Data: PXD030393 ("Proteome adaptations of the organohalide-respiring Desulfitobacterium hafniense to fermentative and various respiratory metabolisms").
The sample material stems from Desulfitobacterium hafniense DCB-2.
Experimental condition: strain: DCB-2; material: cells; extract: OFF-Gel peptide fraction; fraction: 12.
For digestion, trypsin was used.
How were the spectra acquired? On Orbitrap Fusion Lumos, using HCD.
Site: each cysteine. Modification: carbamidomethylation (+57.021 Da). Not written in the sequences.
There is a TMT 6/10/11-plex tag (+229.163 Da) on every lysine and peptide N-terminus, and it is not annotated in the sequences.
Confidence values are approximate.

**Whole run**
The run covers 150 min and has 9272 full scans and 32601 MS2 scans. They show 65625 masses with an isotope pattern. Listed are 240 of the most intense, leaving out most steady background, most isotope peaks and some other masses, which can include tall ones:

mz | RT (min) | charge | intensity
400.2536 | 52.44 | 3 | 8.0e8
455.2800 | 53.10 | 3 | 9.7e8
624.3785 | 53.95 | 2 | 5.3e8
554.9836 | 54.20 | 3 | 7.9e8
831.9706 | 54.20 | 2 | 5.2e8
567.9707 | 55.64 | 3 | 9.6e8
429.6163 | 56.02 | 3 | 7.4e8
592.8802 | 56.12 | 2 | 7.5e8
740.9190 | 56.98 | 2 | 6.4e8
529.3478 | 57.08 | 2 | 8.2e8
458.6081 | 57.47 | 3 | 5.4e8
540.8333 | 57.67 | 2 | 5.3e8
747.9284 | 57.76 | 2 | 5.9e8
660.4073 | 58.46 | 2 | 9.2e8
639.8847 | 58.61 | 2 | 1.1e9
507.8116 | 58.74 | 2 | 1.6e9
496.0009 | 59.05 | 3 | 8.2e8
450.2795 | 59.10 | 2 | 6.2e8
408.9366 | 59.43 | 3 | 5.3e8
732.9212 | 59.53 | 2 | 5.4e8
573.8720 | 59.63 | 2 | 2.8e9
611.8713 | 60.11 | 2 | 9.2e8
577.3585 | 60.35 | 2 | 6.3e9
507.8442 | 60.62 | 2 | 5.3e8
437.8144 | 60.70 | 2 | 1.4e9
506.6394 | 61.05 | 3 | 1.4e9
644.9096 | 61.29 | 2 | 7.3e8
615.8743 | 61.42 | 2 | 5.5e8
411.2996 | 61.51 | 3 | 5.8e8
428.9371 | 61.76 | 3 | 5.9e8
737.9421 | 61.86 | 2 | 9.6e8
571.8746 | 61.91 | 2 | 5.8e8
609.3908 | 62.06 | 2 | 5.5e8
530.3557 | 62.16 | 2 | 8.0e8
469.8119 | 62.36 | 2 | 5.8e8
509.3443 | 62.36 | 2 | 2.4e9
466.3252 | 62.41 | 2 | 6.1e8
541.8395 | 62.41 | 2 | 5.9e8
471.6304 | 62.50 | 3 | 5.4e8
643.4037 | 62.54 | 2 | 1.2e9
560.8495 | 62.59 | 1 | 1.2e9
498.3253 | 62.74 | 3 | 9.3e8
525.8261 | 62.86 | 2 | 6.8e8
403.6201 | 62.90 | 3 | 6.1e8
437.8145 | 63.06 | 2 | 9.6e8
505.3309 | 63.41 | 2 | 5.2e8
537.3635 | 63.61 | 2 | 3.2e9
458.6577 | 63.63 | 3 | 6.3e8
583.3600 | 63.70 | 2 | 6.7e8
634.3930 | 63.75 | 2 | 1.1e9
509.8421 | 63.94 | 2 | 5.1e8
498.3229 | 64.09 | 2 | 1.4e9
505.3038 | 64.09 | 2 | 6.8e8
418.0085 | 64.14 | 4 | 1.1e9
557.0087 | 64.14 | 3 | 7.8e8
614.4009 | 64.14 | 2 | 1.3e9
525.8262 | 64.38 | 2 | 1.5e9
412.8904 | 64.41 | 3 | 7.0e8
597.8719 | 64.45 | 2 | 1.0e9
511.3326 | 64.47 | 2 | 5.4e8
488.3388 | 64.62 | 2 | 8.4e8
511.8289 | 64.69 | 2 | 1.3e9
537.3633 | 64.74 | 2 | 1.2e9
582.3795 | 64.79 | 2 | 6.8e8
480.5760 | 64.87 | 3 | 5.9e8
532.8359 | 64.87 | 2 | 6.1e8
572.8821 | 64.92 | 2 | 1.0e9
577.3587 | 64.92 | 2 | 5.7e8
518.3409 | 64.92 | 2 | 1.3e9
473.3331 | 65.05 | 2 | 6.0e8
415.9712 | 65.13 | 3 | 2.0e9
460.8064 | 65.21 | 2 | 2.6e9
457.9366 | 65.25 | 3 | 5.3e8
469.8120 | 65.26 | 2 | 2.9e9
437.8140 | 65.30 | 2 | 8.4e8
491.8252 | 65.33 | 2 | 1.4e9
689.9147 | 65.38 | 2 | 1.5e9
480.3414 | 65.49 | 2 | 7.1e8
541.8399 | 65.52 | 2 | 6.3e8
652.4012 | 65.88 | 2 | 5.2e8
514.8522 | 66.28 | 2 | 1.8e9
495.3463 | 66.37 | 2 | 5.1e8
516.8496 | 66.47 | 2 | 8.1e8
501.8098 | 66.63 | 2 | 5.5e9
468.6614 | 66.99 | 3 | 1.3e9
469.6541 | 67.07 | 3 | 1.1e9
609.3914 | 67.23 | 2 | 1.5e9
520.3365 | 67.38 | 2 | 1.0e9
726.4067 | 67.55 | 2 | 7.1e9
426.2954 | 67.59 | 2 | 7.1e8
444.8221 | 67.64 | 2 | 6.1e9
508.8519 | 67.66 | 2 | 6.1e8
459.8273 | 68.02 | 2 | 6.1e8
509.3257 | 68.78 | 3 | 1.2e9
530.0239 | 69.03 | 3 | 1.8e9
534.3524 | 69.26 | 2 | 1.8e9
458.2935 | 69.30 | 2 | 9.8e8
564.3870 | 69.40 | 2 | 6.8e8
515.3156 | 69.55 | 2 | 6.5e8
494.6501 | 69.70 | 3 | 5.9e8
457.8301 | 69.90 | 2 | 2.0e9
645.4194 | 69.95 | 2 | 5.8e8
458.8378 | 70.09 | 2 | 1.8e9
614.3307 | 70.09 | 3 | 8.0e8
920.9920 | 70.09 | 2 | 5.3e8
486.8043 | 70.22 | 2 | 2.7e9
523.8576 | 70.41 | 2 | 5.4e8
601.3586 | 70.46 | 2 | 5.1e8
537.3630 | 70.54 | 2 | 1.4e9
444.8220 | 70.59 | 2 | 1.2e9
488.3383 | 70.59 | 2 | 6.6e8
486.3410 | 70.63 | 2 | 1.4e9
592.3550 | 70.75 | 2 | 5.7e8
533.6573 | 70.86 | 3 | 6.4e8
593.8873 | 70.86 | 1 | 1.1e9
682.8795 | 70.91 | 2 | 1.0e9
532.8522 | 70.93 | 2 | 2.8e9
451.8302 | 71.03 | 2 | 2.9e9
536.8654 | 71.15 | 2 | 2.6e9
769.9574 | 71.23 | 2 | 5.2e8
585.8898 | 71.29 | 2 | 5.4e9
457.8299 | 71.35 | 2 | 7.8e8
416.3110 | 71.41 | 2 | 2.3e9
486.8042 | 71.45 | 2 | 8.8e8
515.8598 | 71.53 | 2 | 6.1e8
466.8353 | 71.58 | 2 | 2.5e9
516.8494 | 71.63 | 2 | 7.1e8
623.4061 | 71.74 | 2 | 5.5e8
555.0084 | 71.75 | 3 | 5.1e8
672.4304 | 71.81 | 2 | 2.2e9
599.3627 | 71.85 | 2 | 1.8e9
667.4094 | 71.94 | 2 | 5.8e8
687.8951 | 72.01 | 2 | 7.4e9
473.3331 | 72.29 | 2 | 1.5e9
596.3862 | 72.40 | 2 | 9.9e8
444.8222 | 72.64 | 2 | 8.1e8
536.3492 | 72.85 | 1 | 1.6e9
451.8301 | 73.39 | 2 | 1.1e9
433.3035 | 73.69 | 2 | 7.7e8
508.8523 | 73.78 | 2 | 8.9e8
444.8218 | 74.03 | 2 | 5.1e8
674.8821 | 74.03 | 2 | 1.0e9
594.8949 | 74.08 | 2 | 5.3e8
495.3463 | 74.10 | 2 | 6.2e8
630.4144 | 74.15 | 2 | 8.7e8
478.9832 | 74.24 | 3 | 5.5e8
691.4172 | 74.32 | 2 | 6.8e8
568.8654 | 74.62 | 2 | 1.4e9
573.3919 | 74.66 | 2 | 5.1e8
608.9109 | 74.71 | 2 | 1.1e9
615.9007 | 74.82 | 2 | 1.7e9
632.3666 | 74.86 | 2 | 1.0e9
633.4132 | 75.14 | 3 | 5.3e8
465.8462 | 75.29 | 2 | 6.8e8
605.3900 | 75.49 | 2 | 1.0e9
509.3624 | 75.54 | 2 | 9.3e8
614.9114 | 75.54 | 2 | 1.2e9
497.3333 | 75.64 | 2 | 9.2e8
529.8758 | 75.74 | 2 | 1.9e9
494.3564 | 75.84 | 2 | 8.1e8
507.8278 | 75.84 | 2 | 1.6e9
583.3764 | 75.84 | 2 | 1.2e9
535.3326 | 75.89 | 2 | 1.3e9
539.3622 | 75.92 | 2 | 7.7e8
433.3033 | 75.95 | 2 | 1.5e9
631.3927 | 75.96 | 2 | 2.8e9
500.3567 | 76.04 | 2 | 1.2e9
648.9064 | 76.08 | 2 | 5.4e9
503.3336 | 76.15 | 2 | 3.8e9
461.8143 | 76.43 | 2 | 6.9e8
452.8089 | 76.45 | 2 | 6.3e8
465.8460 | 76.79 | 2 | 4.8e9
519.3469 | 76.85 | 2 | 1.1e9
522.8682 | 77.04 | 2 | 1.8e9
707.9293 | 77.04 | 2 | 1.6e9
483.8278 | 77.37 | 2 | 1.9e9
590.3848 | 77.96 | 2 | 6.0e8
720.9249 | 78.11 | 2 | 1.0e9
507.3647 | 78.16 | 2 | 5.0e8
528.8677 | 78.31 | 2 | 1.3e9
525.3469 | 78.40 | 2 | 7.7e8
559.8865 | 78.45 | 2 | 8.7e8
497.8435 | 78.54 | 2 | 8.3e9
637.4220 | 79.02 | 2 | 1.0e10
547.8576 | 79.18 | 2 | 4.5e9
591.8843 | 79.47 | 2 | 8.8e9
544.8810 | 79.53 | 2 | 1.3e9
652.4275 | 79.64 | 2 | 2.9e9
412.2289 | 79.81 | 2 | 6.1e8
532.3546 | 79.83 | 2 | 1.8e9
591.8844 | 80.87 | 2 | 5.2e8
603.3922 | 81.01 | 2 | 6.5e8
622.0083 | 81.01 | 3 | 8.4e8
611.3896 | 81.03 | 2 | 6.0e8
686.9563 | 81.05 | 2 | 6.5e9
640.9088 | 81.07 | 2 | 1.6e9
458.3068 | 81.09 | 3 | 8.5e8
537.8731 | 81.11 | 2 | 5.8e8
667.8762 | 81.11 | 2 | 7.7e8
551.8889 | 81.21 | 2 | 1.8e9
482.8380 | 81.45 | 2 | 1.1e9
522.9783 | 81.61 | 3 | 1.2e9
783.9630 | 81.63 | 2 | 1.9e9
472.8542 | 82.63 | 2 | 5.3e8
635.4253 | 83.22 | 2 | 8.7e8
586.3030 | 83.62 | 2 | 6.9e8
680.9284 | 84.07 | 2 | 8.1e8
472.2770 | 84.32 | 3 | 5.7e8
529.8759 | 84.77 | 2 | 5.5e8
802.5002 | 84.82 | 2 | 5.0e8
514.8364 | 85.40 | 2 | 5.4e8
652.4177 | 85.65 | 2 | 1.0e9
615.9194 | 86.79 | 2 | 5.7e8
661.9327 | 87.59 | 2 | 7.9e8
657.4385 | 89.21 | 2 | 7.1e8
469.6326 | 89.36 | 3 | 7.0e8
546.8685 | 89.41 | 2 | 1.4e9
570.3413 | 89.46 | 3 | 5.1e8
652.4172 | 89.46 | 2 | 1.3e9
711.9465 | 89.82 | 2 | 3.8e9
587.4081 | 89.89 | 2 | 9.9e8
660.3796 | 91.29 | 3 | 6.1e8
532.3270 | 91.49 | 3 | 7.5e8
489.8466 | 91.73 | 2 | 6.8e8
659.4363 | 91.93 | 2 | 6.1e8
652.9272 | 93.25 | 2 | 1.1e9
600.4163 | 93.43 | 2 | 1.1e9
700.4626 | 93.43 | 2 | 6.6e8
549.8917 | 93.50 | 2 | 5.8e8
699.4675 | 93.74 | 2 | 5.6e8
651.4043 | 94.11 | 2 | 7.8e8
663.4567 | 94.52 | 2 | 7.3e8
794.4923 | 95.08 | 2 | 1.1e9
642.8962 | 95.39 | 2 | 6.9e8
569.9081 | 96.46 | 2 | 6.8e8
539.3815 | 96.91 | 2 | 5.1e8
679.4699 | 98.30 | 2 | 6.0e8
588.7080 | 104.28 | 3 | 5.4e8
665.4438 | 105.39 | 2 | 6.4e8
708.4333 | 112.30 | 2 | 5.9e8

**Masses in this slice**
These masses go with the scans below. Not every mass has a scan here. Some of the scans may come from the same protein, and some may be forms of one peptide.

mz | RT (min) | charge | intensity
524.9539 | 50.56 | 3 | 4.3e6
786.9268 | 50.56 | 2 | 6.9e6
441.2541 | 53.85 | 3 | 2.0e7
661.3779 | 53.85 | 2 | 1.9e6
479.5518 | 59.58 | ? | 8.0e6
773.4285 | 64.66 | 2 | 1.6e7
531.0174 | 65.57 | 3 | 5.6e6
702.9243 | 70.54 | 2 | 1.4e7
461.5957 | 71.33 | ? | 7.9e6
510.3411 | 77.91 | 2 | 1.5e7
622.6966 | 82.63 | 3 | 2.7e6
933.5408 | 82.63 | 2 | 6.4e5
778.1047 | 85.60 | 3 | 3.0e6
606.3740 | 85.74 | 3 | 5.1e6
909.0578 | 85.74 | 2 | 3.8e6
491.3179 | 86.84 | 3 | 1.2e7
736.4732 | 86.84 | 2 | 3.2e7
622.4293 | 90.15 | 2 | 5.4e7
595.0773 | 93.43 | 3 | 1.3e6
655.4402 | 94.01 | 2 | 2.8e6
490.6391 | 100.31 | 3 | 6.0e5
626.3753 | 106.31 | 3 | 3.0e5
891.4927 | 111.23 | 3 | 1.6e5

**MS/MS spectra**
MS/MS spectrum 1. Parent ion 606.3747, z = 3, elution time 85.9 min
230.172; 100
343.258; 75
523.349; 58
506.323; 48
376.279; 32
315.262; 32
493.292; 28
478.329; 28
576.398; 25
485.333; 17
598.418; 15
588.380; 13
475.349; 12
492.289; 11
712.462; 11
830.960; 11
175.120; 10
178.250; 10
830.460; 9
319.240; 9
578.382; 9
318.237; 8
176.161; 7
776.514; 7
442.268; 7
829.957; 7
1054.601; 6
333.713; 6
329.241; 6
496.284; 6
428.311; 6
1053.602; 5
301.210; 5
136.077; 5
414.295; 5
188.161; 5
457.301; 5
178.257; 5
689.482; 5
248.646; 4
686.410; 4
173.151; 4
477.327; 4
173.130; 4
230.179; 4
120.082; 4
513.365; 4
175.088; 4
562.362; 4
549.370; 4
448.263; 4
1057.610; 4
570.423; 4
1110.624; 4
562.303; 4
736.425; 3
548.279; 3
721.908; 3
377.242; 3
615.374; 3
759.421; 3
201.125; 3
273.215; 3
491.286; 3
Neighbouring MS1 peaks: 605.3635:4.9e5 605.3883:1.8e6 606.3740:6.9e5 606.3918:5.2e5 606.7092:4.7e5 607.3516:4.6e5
Peptide: VVGINNGSASITVK (0.99)
Source protein: Ig domain protein group 2 domain protein (Dhaf_4728, B8FYX1)
Interpreted peaks:
  230.172 intact tag
  329.241 b1
  376.279 y1
  428.311 b2
  475.349 y2
  485.333 b3
  570.423 a4
  576.398 y3
  598.418 b4
  689.482 y4
  712.462 b5
  736.425 y13-17^2+
  776.514 y5
  1110.624 b10-18

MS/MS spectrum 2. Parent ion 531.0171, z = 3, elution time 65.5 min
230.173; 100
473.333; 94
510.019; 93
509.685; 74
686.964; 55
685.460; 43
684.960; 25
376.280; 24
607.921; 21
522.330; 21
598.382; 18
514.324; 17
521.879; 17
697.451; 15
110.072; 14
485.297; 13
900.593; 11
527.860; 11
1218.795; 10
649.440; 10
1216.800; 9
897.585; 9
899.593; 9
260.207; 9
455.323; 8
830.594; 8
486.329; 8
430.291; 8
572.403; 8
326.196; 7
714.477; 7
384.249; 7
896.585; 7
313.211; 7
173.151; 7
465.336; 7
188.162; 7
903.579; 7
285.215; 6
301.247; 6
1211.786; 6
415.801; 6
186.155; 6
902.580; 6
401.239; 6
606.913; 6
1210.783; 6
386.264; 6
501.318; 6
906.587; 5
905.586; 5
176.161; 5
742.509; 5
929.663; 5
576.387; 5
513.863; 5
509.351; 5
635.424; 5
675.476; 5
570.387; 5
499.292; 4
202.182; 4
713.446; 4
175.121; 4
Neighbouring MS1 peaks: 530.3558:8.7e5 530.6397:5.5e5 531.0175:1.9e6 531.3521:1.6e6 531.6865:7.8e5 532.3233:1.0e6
Peptide: MSITKVPK (0.95)
Source protein: tRNA-2-methylthio-N(6)-dimethylallyladenosine synthase (miaB, Q24X58)
Interpreted peaks:
  230.173 intact tag
  376.280 y1
  455.323 y2-18
  465.336 y4^2+
  473.333 y2
  501.318 b5-18^2+
  572.403 y3
  606.913 y7-18^2+
  929.663 y4

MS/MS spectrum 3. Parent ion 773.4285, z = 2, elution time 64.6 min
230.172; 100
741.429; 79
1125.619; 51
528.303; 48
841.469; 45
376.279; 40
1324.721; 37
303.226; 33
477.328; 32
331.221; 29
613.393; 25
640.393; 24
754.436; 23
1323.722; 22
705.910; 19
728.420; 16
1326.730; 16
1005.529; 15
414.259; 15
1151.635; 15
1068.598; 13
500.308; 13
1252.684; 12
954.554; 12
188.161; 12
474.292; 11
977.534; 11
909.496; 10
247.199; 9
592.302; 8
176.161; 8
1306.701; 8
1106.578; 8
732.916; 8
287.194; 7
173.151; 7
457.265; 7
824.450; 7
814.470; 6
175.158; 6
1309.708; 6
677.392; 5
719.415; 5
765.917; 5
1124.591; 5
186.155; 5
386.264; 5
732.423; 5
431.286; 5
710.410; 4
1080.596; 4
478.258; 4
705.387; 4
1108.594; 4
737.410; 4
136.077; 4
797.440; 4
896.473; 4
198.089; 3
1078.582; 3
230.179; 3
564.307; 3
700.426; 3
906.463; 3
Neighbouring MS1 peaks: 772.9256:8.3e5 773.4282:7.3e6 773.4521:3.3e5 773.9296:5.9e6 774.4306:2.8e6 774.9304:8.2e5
Peptide: TM[Oxidation]NISNYTK (0.50) / TM[Oxidation]NLSNYTK (0.50)
Mass alone cannot separate the I and L versions.
Source protein: Ig domain protein group 2 domain protein (Dhaf_4728, B8FYX1)
Interpreted peaks (first sequence):
  136.077 imm(Y)
  230.172 intact tag
  303.226 a1
  331.221 b1
  376.279 y1
  414.259 b2-64
  477.328 y2
  478.258 b2
  528.303 b3-64
  564.307 a3
  592.302 b3
  640.393 y3
  677.392 a4
  705.387 b4
  728.420 b5-64
  737.410 y4-17
  741.429 prec-64^2+
  754.436 y4
  824.450 y5-17
  841.469 y5
  906.463 b6
  954.554 y6
  1005.529 b7-64
  1068.598 y7
  1106.578 b8-64
  1151.635 y8-64

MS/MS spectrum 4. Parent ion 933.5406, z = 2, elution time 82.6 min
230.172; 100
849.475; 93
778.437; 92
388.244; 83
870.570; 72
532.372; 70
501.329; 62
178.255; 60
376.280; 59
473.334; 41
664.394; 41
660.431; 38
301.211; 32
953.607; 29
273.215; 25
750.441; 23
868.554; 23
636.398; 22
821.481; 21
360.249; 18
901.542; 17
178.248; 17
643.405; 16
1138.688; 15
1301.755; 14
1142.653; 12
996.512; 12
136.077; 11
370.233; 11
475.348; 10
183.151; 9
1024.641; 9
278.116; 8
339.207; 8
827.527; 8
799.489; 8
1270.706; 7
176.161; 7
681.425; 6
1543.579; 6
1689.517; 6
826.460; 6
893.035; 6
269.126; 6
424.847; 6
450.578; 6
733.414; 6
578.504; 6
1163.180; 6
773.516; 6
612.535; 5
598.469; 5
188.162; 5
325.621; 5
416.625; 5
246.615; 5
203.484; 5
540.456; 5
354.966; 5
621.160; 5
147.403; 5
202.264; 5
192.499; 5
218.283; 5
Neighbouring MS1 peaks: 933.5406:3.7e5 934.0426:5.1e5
Peptide: ASIYNAM[Oxidation]PIQGVK (0.99)
Source protein: Phosphoserine aminotransferase (serC, B8FWT2)
Interpreted peaks:
  136.077 imm(Y)
  230.172 intact tag
  273.215 a1
  278.116 internal YN
  301.211 b1
  339.207 internal PIQ
  360.249 a2
  370.233 b2-18
  376.280 y1
  388.244 b2
  473.334 a3
  475.348 y2
  501.329 b3
  532.372 y3
  636.398 a4
  643.405 y4-17
  660.431 y4
  664.394 b4
  750.441 a5
  773.516 y5
  778.437 b5
  821.481 a6
  849.475 b6
  870.570 y6
  901.542 prec-64^2+
  953.607 y7-64
  996.512 b7
  1024.641 y8-64
  1138.688 y9-64
  1142.653 b9-64
  1270.706 b10-64
  1301.755 y10-64

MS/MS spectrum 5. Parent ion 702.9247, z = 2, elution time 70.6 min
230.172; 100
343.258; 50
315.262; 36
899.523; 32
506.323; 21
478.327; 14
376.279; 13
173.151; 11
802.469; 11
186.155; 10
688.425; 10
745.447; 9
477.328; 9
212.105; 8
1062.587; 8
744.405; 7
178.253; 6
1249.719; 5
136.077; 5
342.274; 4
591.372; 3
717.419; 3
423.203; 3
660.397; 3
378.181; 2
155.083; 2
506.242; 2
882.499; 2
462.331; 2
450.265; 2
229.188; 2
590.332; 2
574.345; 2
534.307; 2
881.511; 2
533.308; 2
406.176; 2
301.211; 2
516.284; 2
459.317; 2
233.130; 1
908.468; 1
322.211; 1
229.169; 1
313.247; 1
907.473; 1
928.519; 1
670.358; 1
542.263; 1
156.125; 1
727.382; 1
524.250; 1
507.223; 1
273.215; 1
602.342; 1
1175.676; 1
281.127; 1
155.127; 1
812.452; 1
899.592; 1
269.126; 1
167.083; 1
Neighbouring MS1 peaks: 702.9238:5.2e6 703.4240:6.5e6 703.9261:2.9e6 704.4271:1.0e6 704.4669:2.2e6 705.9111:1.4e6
Peptide: LYPGGPNTK (0.99)
Source protein: Fumarate reductase/succinate dehydrogenase flavoprotein domain protein (Dhaf_2538, B8FUF1)
Interpreted peaks:
  136.077 imm(Y)
  155.083 internal PG
  212.105 internal PN
  230.172 intact tag
  269.126 internal GPN
  315.262 a1
  343.258 b1
  376.279 y1
  423.203 internal PGGPN
  450.265 y7^2+
  459.317 y2-18
  477.328 y2
  478.327 a2
  506.323 b2
  524.250 internal PGGPNT
  574.345 y3-17
  591.372 y3
  660.397 b4
  688.425 y4
  717.419 b5
  745.447 y5
  802.469 y6
  881.511 y7-18
  882.499 y7-17
  899.523 y7
  928.519 b7
  1062.587 y8

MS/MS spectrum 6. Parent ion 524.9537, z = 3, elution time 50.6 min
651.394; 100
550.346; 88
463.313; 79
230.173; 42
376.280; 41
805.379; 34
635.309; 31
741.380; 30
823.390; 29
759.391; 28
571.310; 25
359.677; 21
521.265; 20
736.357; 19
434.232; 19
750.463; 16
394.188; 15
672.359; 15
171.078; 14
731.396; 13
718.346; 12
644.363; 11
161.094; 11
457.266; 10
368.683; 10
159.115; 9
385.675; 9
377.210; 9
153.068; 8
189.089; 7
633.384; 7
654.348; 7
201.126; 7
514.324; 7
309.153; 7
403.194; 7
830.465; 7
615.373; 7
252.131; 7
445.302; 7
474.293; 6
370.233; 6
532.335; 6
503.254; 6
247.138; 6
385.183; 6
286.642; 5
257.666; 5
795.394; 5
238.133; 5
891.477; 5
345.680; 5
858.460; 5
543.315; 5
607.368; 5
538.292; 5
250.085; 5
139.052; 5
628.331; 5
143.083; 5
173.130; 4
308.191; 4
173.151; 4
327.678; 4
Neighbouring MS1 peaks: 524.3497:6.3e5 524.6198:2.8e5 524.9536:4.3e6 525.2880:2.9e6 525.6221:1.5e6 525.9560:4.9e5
Peptide: M[Oxidation]GSNTSVTSSK (0.99)
Source protein: Fumarate reductase/succinate dehydrogenase flavoprotein domain protein (Dhaf_2538, B8FUF1)
Interpreted peaks:
  161.094 internal TS-28
  171.078 internal TS-18
  173.130 internal VT-28
  189.089 internal TS
  201.126 internal VT
  230.173 intact tag
  370.233 b2-64
  376.280 y1
  377.210 b1
  434.232 b2
  445.302 y2-18
  457.266 b3-64
  463.313 y2
  503.254 b3-18
  521.265 b3
  532.335 y3-18
  550.346 y3
  571.310 b4-64
  633.384 y4-18
  635.309 b4
  651.394 y4
  672.359 b5-64
  718.346 b5-18
  736.357 b5
  750.463 y5
  759.391 b6-64
  795.394 a6
  805.379 b6-18
  823.390 b6
  858.460 b7-64

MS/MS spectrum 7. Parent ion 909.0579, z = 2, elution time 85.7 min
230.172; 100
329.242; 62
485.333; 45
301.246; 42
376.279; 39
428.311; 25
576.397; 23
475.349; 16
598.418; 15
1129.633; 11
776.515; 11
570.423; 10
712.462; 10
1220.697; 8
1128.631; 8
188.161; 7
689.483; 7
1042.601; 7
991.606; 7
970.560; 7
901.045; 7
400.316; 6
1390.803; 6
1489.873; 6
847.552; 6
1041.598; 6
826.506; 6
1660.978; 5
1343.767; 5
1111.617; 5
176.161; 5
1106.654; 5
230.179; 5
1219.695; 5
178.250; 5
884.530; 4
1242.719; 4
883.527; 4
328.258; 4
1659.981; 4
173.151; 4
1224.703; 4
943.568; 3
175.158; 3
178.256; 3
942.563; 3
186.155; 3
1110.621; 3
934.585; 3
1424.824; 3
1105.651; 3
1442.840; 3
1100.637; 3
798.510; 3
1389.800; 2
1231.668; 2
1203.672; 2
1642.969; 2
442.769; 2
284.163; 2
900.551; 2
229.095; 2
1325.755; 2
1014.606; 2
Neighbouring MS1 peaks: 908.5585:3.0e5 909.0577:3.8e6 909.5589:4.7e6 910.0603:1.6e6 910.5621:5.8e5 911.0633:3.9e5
Same neutral mass as scan 1, at another charge and at about the same time. The peaks in common include that scan's b3, b4, b5, y1, y2, y3, y4 and y5.
Peptide: VVGINNGSASITVK (0.99)
Source protein: Ig domain protein group 2 domain protein (Dhaf_4728, B8FYX1)
Interpreted peaks:
  229.095 internal NN
  230.172 intact tag
  301.246 a1
  329.242 b1
  376.279 y1
  400.316 a2
  428.311 b2
  475.349 y2
  485.333 b3
  570.423 a4
  576.397 y3
  598.418 b4
  689.483 y4
  712.462 b5
  776.515 y5
  798.510 a6
  826.506 b6
  847.552 y6
  883.527 b7
  884.530 b7 isotope
  900.551 prec-17^2+
  934.585 y7
  942.563 a8
  943.568 a8 isotope
  970.560 b8
  991.606 y8
  1041.598 b9
  1042.601 b9 isotope
  1100.637 a10
  1105.651 y9
  1110.621 b10-18
  1128.631 b10
  1219.695 y10
  1389.800 y12

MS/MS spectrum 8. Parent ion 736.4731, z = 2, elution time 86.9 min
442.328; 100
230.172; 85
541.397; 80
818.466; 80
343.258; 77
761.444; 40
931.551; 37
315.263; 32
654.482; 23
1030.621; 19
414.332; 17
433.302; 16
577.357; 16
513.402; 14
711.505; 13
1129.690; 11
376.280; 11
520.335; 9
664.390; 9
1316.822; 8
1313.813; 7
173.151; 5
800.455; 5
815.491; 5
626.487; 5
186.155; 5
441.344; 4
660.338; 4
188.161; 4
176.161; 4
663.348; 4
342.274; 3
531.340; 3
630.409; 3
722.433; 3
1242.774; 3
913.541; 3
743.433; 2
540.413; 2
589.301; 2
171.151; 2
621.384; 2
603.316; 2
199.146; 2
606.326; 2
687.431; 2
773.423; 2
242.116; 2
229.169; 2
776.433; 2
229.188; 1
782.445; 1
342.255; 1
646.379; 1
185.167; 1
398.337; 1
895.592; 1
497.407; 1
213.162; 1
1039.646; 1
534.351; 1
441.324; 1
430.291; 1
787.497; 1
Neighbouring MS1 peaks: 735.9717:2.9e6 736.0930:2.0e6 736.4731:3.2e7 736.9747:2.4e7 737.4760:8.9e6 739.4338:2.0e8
Peptide: LVVIGPSGSGK (0.99)
Source protein: ABC transporter related (Dhaf_1042, B8FZM8)
Interpreted peaks:
  171.151 internal VV-28
  185.167 internal VI-28
  199.146 internal VV
  213.162 internal VI
  230.172 intact tag
  242.116 internal GPS
  315.263 a1
  343.258 b1
  376.280 y1
  414.332 a2
  433.302 y2
  442.328 b2
  513.402 a3
  520.335 y3
  541.397 b3
  577.357 y4
  626.487 a4
  646.379 y5-18
  654.482 b4
  664.390 y5
  711.505 b5
  743.433 y6-18
  761.444 y6
  800.455 y7-18
  818.466 y7
  895.592 b7
  913.541 y8-18
  931.551 y8
  1030.621 y9
  1039.646 b9
  1129.690 y10

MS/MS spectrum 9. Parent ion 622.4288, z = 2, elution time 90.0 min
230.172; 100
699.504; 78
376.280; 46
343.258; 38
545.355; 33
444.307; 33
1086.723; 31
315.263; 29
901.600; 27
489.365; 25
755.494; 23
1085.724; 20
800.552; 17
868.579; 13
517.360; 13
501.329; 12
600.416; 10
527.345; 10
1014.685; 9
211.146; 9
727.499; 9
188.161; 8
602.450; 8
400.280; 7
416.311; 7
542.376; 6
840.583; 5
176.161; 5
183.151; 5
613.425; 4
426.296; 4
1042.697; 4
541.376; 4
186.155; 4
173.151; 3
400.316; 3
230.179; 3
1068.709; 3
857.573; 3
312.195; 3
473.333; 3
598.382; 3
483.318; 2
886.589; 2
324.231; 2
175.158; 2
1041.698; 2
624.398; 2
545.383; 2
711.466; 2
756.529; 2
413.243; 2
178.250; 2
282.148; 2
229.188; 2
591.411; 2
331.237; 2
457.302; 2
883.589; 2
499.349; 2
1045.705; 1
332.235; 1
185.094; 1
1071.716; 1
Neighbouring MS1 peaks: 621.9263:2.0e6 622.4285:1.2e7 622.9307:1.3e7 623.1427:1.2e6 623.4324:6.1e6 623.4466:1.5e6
Peptide: LTTPLIK (0.99)
Source protein: Formate dehydrogenase, alpha subunit (Dhaf_1398, B8FNS9)
Interpreted peaks:
  183.151 internal PL-28
  211.146 internal PL
  230.172 intact tag
  312.195 internal TPL
  315.263 a1
  324.231 internal PLI
  343.258 b1
  376.280 y1
  413.243 internal TTPL
  416.311 a2
  426.296 b2-18
  444.307 b2
  489.365 y2
  517.360 a3
  527.345 b3-18
  545.355 b3
  602.450 y3
  613.425 prec-18^2+
  624.398 b4-18
  699.504 y4
  727.499 a5
  755.494 b5
  800.552 y5
  840.583 a6
  868.579 b6
  883.589 y6-18
  901.600 y6

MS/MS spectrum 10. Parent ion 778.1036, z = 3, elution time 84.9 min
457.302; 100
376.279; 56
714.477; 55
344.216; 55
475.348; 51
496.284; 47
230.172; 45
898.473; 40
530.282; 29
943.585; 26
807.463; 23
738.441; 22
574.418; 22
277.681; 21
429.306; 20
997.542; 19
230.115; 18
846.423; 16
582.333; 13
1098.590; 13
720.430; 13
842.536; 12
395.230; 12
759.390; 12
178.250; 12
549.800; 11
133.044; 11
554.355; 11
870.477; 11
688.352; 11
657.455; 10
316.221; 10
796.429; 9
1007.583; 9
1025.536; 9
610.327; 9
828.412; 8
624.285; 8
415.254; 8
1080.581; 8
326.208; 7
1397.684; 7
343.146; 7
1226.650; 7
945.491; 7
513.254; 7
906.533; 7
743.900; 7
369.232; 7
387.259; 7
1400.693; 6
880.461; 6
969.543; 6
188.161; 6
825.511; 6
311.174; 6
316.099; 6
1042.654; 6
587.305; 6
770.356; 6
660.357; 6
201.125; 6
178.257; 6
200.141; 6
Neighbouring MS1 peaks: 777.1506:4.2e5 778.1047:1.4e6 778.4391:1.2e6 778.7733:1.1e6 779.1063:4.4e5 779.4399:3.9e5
Peptide: NLPPSCVTQVTQGM[Oxidation]VVK (0.99)
Source protein: Formate dehydrogenase, alpha subunit (Dhaf_1398, B8FNS9)
Interpreted peaks:
  133.044 imm(C(cam))
  201.125 internal VT
  230.115 internal TQ
  230.172 intact tag
  316.221 a1
  344.216 b1
  376.279 y1
  395.230 internal LPPS
  429.306 a2
  457.302 b2
  475.348 y2
  554.355 b3
  574.418 y3
  657.455 y4-64
  714.477 y5-64
  720.430 b5-18
  738.441 b5
  842.536 y6-64
  870.477 a6
  880.461 b6-18
  898.473 b6
  906.533 y6
  943.585 y7-64
  969.543 a7
  997.542 b7
  1007.583 y7
  1042.654 y8-64
  1080.581 b8-18
  1098.590 b8
  1226.650 b9

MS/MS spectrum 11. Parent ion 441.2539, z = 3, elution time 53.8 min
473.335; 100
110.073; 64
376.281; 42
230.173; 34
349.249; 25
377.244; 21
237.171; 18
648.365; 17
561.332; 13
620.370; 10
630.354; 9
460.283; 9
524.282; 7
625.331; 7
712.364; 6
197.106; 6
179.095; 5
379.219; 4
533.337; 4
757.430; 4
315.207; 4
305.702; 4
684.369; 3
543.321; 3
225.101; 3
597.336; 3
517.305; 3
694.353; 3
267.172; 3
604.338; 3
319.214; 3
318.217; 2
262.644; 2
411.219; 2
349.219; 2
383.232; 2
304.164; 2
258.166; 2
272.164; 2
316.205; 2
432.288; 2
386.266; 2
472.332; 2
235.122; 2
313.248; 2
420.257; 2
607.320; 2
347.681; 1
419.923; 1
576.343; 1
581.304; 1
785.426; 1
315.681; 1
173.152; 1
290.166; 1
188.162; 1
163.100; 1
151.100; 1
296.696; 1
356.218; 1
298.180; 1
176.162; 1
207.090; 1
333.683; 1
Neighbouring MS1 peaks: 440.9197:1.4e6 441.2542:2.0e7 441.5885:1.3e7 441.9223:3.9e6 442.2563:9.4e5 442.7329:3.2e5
Peptide: FM[Oxidation]TSHPK (0.99)
Source protein: tRNA-2-methylthio-N(6)-dimethylallyladenosine synthase (miaB, Q24X58)
Interpreted peaks:
  110.073 imm(H)
  197.106 internal SH-28
  207.090 internal SH-18
  225.101 internal SH
  230.173 intact tag
  235.122 internal HP
  237.171 y2^2+
  305.702 y3^2+
  349.219 y4^2+
  349.249 a1
  376.281 y1
  377.244 b1
  419.923 prec-64^3+
  420.257 prec-64^3+ isotope
  460.283 b2-64
  473.335 y2
  524.282 b2
  561.332 b3-64
  597.336 a3
  607.320 b3-18
  625.331 b3
  648.365 b4-64
  684.369 a4
  694.353 b4-18
  712.364 b4
  785.426 b5-64

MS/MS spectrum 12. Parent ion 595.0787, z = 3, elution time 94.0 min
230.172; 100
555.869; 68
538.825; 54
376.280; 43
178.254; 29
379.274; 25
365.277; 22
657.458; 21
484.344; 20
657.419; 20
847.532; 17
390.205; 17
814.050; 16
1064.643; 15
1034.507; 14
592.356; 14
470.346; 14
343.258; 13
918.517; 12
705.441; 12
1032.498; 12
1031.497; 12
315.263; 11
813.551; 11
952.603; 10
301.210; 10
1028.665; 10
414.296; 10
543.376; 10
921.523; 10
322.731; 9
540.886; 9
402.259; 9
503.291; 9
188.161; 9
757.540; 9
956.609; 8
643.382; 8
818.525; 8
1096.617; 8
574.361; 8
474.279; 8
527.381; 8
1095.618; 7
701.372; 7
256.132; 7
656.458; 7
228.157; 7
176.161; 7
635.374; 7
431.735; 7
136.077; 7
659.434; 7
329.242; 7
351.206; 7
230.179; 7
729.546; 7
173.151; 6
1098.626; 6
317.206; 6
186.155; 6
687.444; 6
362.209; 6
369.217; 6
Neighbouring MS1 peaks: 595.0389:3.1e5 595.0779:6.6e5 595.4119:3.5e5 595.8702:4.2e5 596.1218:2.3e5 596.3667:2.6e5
Peptide: no reliable match

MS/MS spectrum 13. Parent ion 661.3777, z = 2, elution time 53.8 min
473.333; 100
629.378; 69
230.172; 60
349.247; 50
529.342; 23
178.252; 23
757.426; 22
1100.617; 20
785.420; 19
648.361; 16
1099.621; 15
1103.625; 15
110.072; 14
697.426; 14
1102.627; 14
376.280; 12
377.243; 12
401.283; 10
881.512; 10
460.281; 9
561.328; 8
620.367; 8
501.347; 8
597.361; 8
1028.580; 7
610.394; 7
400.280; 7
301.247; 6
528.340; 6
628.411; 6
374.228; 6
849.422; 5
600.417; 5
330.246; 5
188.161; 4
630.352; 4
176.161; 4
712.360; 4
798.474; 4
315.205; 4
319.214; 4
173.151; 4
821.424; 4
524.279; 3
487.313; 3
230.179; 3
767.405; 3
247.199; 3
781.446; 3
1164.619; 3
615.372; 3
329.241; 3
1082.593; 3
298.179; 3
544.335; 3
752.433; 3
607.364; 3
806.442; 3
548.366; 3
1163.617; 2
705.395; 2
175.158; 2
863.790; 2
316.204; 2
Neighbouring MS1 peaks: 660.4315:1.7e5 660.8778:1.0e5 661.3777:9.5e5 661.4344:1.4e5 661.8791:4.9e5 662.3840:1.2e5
Same neutral mass as scan 11, at another charge and at about the same time. The peaks in common include that scan's b1, b2, b4, y1 and y2.
Peptide: FM[Oxidation]TSHPK (0.99)
Source protein: tRNA-2-methylthio-N(6)-dimethylallyladenosine synthase (miaB, Q24X58)
Interpreted peaks:
  110.072 imm(H)
  230.172 intact tag
  349.247 a1
  376.280 y1
  377.243 b1
  460.281 b2-64
  473.333 y2
  524.279 b2
  561.328 b3-64
  610.394 y3
  629.378 prec-64^2+
  648.361 b4-64
  697.426 y4
  712.360 b4
  781.446 y5-17
  785.420 b5-64
  798.474 y5
  821.424 a5
  849.422 b5
  881.512 y6-64

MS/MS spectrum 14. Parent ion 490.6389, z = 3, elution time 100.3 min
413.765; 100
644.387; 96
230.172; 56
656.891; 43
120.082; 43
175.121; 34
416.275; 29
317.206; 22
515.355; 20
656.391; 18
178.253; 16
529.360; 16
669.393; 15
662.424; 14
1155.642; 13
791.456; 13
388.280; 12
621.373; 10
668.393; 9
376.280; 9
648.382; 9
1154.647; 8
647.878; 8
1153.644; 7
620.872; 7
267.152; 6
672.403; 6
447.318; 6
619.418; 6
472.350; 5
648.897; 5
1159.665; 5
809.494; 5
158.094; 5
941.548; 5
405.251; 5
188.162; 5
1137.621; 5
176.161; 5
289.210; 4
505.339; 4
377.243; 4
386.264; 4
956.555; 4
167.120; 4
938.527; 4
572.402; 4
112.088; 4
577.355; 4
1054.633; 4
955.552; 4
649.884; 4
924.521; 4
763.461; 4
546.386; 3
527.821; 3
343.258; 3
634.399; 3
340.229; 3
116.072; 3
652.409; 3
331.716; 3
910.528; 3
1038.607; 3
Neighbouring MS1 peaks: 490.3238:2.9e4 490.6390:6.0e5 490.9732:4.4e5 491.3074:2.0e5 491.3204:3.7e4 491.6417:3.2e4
Peptide: SVLDFFKR (0.99)
Source protein: Formate dehydrogenase, alpha subunit (Dhaf_1398, B8FNS9)
Interpreted peaks:
  112.088 imm(R-17)
  120.082 imm(F)
  158.094 y1-17
  175.121 y1
  230.172 intact tag
  289.210 a1
  317.206 b1
  331.716 y3-17^2+
  340.229 y3^2+
  388.280 a2
  405.251 y4-17^2+
  413.765 y4^2+
  416.275 b2
  505.339 internal FK
  515.355 y2-17
  527.821 y6^2+
  529.360 b3
  577.355 y7^2+
  644.387 b4
  652.409 internal FFK
  662.424 y3-17
  763.461 a5
  791.456 b5
  809.494 y4-17
  910.528 a6
  924.521 y5-17
  938.527 b6
  941.548 y5
  1054.633 y6

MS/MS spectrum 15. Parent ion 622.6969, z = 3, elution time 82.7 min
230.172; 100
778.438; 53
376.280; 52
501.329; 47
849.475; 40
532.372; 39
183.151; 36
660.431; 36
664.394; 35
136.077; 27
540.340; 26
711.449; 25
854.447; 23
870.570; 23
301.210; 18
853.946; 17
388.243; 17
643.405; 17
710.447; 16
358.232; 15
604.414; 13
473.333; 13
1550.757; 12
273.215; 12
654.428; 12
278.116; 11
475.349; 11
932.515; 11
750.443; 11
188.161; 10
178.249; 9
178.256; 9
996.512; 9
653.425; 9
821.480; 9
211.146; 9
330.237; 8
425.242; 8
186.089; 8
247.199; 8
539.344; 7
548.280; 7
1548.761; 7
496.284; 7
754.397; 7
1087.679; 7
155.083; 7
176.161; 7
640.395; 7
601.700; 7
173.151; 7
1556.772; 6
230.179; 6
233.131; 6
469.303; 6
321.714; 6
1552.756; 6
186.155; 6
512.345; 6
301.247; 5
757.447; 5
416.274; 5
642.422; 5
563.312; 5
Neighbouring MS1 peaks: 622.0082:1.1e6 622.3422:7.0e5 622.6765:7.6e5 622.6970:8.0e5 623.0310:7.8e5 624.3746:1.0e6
The same neutral mass as scan 4, at another charge and at about the same time. The peaks in common include scan 4's b5, b6, b7, y1, y2, y3, y4 and y6.
Peptide: ASIYNAM[Oxidation]PIQGVK (0.99)
Source protein: Phosphoserine aminotransferase (serC, B8FWT2)
Interpreted peaks:
  136.077 imm(Y)
  183.151 internal PI-28
  186.089 internal NA
  211.146 internal PI
  230.172 intact tag
  273.215 a1
  278.116 internal YN
  301.210 b1
  376.280 y1
  388.243 b2
  473.333 a3
  475.349 y2
  501.329 b3
  532.372 y3
  642.422 y4-18
  643.405 y4-17
  660.431 y4
  664.394 b4
  750.443 a5
  778.438 b5
  821.480 a6
  849.475 b6
  870.570 y6
  932.515 b7-64
  996.512 b7

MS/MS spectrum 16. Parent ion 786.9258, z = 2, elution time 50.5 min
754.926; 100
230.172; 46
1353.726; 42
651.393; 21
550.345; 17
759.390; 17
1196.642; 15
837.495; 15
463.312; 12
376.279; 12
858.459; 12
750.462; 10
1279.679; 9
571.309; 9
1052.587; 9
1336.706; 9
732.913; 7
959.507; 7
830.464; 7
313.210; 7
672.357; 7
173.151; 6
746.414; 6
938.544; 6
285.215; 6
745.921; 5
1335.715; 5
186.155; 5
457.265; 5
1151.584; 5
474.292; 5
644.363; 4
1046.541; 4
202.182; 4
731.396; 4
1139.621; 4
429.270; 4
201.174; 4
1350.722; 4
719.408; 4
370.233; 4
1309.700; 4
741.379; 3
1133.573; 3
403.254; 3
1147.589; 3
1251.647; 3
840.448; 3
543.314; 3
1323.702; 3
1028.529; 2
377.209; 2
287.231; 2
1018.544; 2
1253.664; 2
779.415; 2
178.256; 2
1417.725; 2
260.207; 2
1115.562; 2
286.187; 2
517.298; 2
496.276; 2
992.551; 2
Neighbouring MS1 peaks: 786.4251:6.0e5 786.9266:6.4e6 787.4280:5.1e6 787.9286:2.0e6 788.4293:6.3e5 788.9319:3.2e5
The same neutral mass as scan 6, in a different charge state and at about the same time. The peaks in common include that scan's b1, y1, y2, y3, y4 and y5.
Peptide: M[Oxidation]GSNTSVTSSK (0.99)
Source protein: Fumarate reductase/succinate dehydrogenase flavoprotein domain protein (Dhaf_2538, B8FUF1)
Interpreted peaks:
  230.172 intact tag
  370.233 b2-64
  376.279 y1
  377.209 b1
  457.265 b3-64
  463.312 y2
  550.345 y3
  571.309 b4-64
  651.393 y4
  672.357 b5-64
  750.462 y5
  754.926 prec-64^2+
  759.390 b6-64
  837.495 y6
  858.459 b7-64
  938.544 y7
  959.507 b8-64
  1046.541 b9-64
  1052.587 y8
  1133.573 b10-64
  1139.621 y9
  1196.642 y10

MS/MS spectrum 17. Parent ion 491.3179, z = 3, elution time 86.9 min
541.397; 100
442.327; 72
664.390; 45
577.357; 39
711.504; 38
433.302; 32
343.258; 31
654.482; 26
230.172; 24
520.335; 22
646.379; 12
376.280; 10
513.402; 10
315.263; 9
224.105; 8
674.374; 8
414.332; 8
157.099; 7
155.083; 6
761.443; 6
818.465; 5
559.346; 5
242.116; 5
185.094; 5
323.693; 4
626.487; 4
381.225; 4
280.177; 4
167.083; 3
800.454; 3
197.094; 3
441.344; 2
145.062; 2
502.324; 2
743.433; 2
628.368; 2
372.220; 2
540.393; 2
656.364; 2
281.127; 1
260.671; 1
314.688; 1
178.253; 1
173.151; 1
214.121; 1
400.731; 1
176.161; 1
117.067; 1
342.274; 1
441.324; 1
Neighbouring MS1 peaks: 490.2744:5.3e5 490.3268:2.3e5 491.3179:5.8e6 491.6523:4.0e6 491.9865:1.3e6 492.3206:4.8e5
The same neutral mass as scan 8, in a different charge state and at about the same time. The peaks in common include that scan's b5, y1, y2, y3, y4, y5, y6 and y7.
Peptide: LVVIGPSGSGK (0.99)
Source protein: ABC transporter related (Dhaf_1042, B8FZM8)
Interpreted peaks:
  117.067 internal SG-28
  145.062 internal SG
  155.083 internal GP
  157.099 internal PS-28
  167.083 internal PS-18
  185.094 internal PS
  224.105 internal GPS-18
  230.172 intact tag
  242.116 internal GPS
  260.671 y3^2+
  280.177 y4-18^2+
  315.263 a1
  323.693 y5-18^2+
  343.258 b1
  372.220 y6-18^2+
  376.280 y1
  381.225 y6^2+
  400.731 y7-18^2+
  414.332 a2
  433.302 y2
  442.327 b2
  502.324 y3-18
  513.402 a3
  520.335 y3
  541.397 b3
  559.346 y4-18
  577.357 y4
  626.487 a4
  646.379 y5-18
  654.482 b4
  664.390 y5
  711.504 b5
  743.433 y6-18
  761.443 y6
  800.454 y7-18
  818.465 y7

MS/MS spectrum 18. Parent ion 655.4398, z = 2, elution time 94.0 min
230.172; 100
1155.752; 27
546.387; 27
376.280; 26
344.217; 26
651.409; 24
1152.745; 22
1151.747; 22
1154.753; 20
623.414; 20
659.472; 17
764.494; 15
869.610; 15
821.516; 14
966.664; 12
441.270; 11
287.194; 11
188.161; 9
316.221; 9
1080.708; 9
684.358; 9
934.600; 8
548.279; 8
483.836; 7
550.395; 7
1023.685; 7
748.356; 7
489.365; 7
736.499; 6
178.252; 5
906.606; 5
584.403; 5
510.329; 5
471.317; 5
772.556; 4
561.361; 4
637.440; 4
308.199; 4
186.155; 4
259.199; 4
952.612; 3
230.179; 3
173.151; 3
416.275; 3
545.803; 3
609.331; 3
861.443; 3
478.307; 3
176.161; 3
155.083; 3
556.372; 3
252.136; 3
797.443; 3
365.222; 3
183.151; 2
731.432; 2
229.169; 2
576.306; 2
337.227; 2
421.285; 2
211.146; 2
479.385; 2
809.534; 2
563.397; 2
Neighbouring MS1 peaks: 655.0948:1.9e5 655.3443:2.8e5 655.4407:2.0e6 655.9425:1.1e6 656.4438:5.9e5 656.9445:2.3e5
Peptide: GGPPLLGLK (0.99)
Source protein: NADH-ubiquinone oxidoreductase chain 4L (Dhaf_1161, B8G105)
Interpreted peaks:
  230.172 intact tag
  252.136 internal GPP
  259.199 a1
  287.194 b1
  308.199 internal PPL
  316.221 a2
  344.217 b2
  365.222 internal GPPL
  376.280 y1
  421.285 internal PPLL
  441.270 b3
  478.307 internal PPLLG
  483.836 y7^2+
  489.365 y2
  546.387 y3
  623.414 a5
  651.409 b5
  659.472 y4
  736.499 a6
  764.494 b6
  772.556 y5
  821.516 b7
  869.610 y6
  906.606 a8
  934.600 b8
  966.664 y7
  1023.685 y8

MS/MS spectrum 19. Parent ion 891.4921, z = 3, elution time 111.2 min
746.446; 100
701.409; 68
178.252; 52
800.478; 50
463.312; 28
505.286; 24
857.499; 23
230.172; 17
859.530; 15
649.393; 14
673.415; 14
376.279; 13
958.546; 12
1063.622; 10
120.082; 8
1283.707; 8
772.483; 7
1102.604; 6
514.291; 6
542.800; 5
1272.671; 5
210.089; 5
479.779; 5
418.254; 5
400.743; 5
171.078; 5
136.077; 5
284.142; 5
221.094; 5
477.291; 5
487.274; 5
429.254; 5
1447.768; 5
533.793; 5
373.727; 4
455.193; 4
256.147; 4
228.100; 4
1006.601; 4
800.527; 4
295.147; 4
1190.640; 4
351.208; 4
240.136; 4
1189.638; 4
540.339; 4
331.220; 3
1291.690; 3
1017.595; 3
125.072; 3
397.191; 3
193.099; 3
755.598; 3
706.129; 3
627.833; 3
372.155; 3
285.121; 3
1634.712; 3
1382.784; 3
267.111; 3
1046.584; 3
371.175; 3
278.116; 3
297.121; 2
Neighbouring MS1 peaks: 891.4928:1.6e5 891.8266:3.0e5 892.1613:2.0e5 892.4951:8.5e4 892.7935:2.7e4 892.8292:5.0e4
Peptide: TSSPVVGTSGSTVGYGFLPWSK (0.99)
Source protein: Fumarate reductase/succinate dehydrogenase flavoprotein domain protein (Dhaf_2538, B8FUF1)
Interpreted peaks:
  120.082 imm(F)
  136.077 imm(Y)
  193.099 internal GY-28
  221.094 internal GY
  230.172 intact tag
  256.147 internal PW-28
  278.116 internal GYG
  284.142 internal PW
  331.220 b1
  371.175 internal PWS
  373.727 y4^2+
  376.279 y1
  418.254 b2
  463.312 y2
  477.291 a3
  487.274 b3-18
  505.286 b3
  649.393 y3
  673.415 a5
  701.409 b5
  746.446 y4
  772.483 a6
  800.478 b6
  857.499 b7
  859.530 y5
  958.546 b8
  1006.601 y6
  1063.622 y7
  1102.604 b10
  1189.638 b11
  1190.640 b11 isotope
  1272.671 b12-18
  1283.707 y9
  1382.784 y10

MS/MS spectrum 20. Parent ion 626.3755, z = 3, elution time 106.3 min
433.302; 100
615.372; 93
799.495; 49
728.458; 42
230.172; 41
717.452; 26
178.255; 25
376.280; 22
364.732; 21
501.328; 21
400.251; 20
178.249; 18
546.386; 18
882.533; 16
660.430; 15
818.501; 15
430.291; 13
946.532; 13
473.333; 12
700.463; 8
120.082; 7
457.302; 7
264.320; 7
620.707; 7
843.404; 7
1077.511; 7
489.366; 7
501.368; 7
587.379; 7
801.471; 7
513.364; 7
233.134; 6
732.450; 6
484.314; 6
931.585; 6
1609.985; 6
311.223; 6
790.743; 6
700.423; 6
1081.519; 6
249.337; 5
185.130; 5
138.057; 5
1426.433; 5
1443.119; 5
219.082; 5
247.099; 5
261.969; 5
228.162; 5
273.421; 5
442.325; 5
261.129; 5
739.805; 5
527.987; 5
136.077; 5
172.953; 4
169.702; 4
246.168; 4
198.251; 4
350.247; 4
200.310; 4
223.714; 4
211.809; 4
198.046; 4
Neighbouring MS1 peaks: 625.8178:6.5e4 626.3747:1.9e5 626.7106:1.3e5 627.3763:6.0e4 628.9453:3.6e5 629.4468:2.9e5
Peptide: SLANLAM[Oxidation]LTGNIGK (0.99)
Source protein: Formate dehydrogenase, alpha subunit (Dhaf_1398, B8FNS9)
Interpreted peaks:
  185.130 internal LA
  219.082 internal AM[Oxidation]
  230.172 intact tag
  233.134 internal M[Oxidation]L-28
  261.129 internal M[Oxidation]L
  376.280 y1
  430.291 b2
  433.302 y2
  473.333 a3
  501.328 b3
  546.386 y3
  587.379 a4
  615.372 b4
  660.430 y4
  700.423 y5-17
  700.463 a5
  717.452 y5
  728.458 b5
  799.495 b6
  801.471 y6-17
  818.501 y6
  882.533 b7-64
  931.585 y7
  946.532 b7

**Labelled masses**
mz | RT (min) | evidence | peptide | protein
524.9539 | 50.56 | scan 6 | M[Oxidation]GSNTSVTSSK | Fumarate reductase/succinate dehydrogenase flavoprotein domain protein (B8FUF1)
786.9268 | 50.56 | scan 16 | M[Oxidation]GSNTSVTSSK | Fumarate reductase/succinate dehydrogenase flavoprotein domain protein (B8FUF1)
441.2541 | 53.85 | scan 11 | FM[Oxidation]TSHPK | miaB
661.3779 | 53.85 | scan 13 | FM[Oxidation]TSHPK | miaB
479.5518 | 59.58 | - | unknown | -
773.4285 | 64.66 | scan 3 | TM[Oxidation]NISNYTK (I or L uncertain) | Ig domain protein group 2 domain protein (B8FYX1)
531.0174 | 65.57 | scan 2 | MSITKVPK | miaB
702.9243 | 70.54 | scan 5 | LYPGGPNTK | Fumarate reductase/succinate dehydrogenase flavoprotein domain protein (B8FUF1)
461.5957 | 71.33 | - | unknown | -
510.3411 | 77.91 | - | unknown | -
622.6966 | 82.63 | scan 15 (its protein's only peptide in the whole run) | ASIYNAM[Oxidation]PIQGVK | serC (rests on one peptide)
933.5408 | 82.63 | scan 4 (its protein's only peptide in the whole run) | ASIYNAM[Oxidation]PIQGVK | serC (rests on one peptide)
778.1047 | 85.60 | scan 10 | NLPPSCVTQVTQGM[Oxidation]VVK | Formate dehydrogenase, alpha subunit (B8FNS9)
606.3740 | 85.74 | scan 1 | VVGINNGSASITVK | Ig domain protein group 2 domain protein (B8FYX1)
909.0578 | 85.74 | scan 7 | VVGINNGSASITVK | Ig domain protein group 2 domain protein (B8FYX1)
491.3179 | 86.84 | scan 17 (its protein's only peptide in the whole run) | LVVIGPSGSGK | ABC transporter related (B8FZM8) (rests on one peptide)
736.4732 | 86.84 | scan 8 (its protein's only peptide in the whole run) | LVVIGPSGSGK | ABC transporter related (B8FZM8) (rests on one peptide)
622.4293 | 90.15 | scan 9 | LTTPLIK | Formate dehydrogenase, alpha subunit (B8FNS9)
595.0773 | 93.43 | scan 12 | unknown | -
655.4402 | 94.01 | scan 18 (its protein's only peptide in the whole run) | GGPPLLGLK | NADH-ubiquinone oxidoreductase chain 4L (B8G105) (rests on one peptide)
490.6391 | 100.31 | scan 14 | SVLDFFKR | Formate dehydrogenase, alpha subunit (B8FNS9)
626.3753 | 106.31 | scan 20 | SLANLAM[Oxidation]LTGNIGK | Formate dehydrogenase, alpha subunit (B8FNS9)
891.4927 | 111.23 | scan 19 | TSSPVVGTSGSTVGYGFLPWSK | Fumarate reductase/succinate dehydrogenase flavoprotein domain protein (B8FUF1)

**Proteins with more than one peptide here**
- Scans 1, 3 and 7: 2 peptides of Ig domain protein group 2 domain protein (Dhaf_4728, B8FYX1). These scans cover residues 388-401 and 423-431 of its 640 residues.
- Scans 2, 11 and 13: 2 peptides of tRNA-2-methylthio-N(6)-dimethylallyladenosine synthase (miaB, Q24X58). These scans cover residues 1-8 and 239-245 of its 447 residues.
- Scans 5, 6, 16 and 19: 3 peptides of Fumarate reductase/succinate dehydrogenase flavoprotein domain protein (Dhaf_2538, B8FUF1). These scans cover residues 358-368, 426-447 and 525-533 of its 596 residues.
- Scans 9, 10, 14 and 20: 4 peptides of Formate dehydrogenase, alpha subunit (Dhaf_1398, B8FNS9). These scans cover residues 59-75, 165-172, 278-284 and 524-537 of its 893 residues.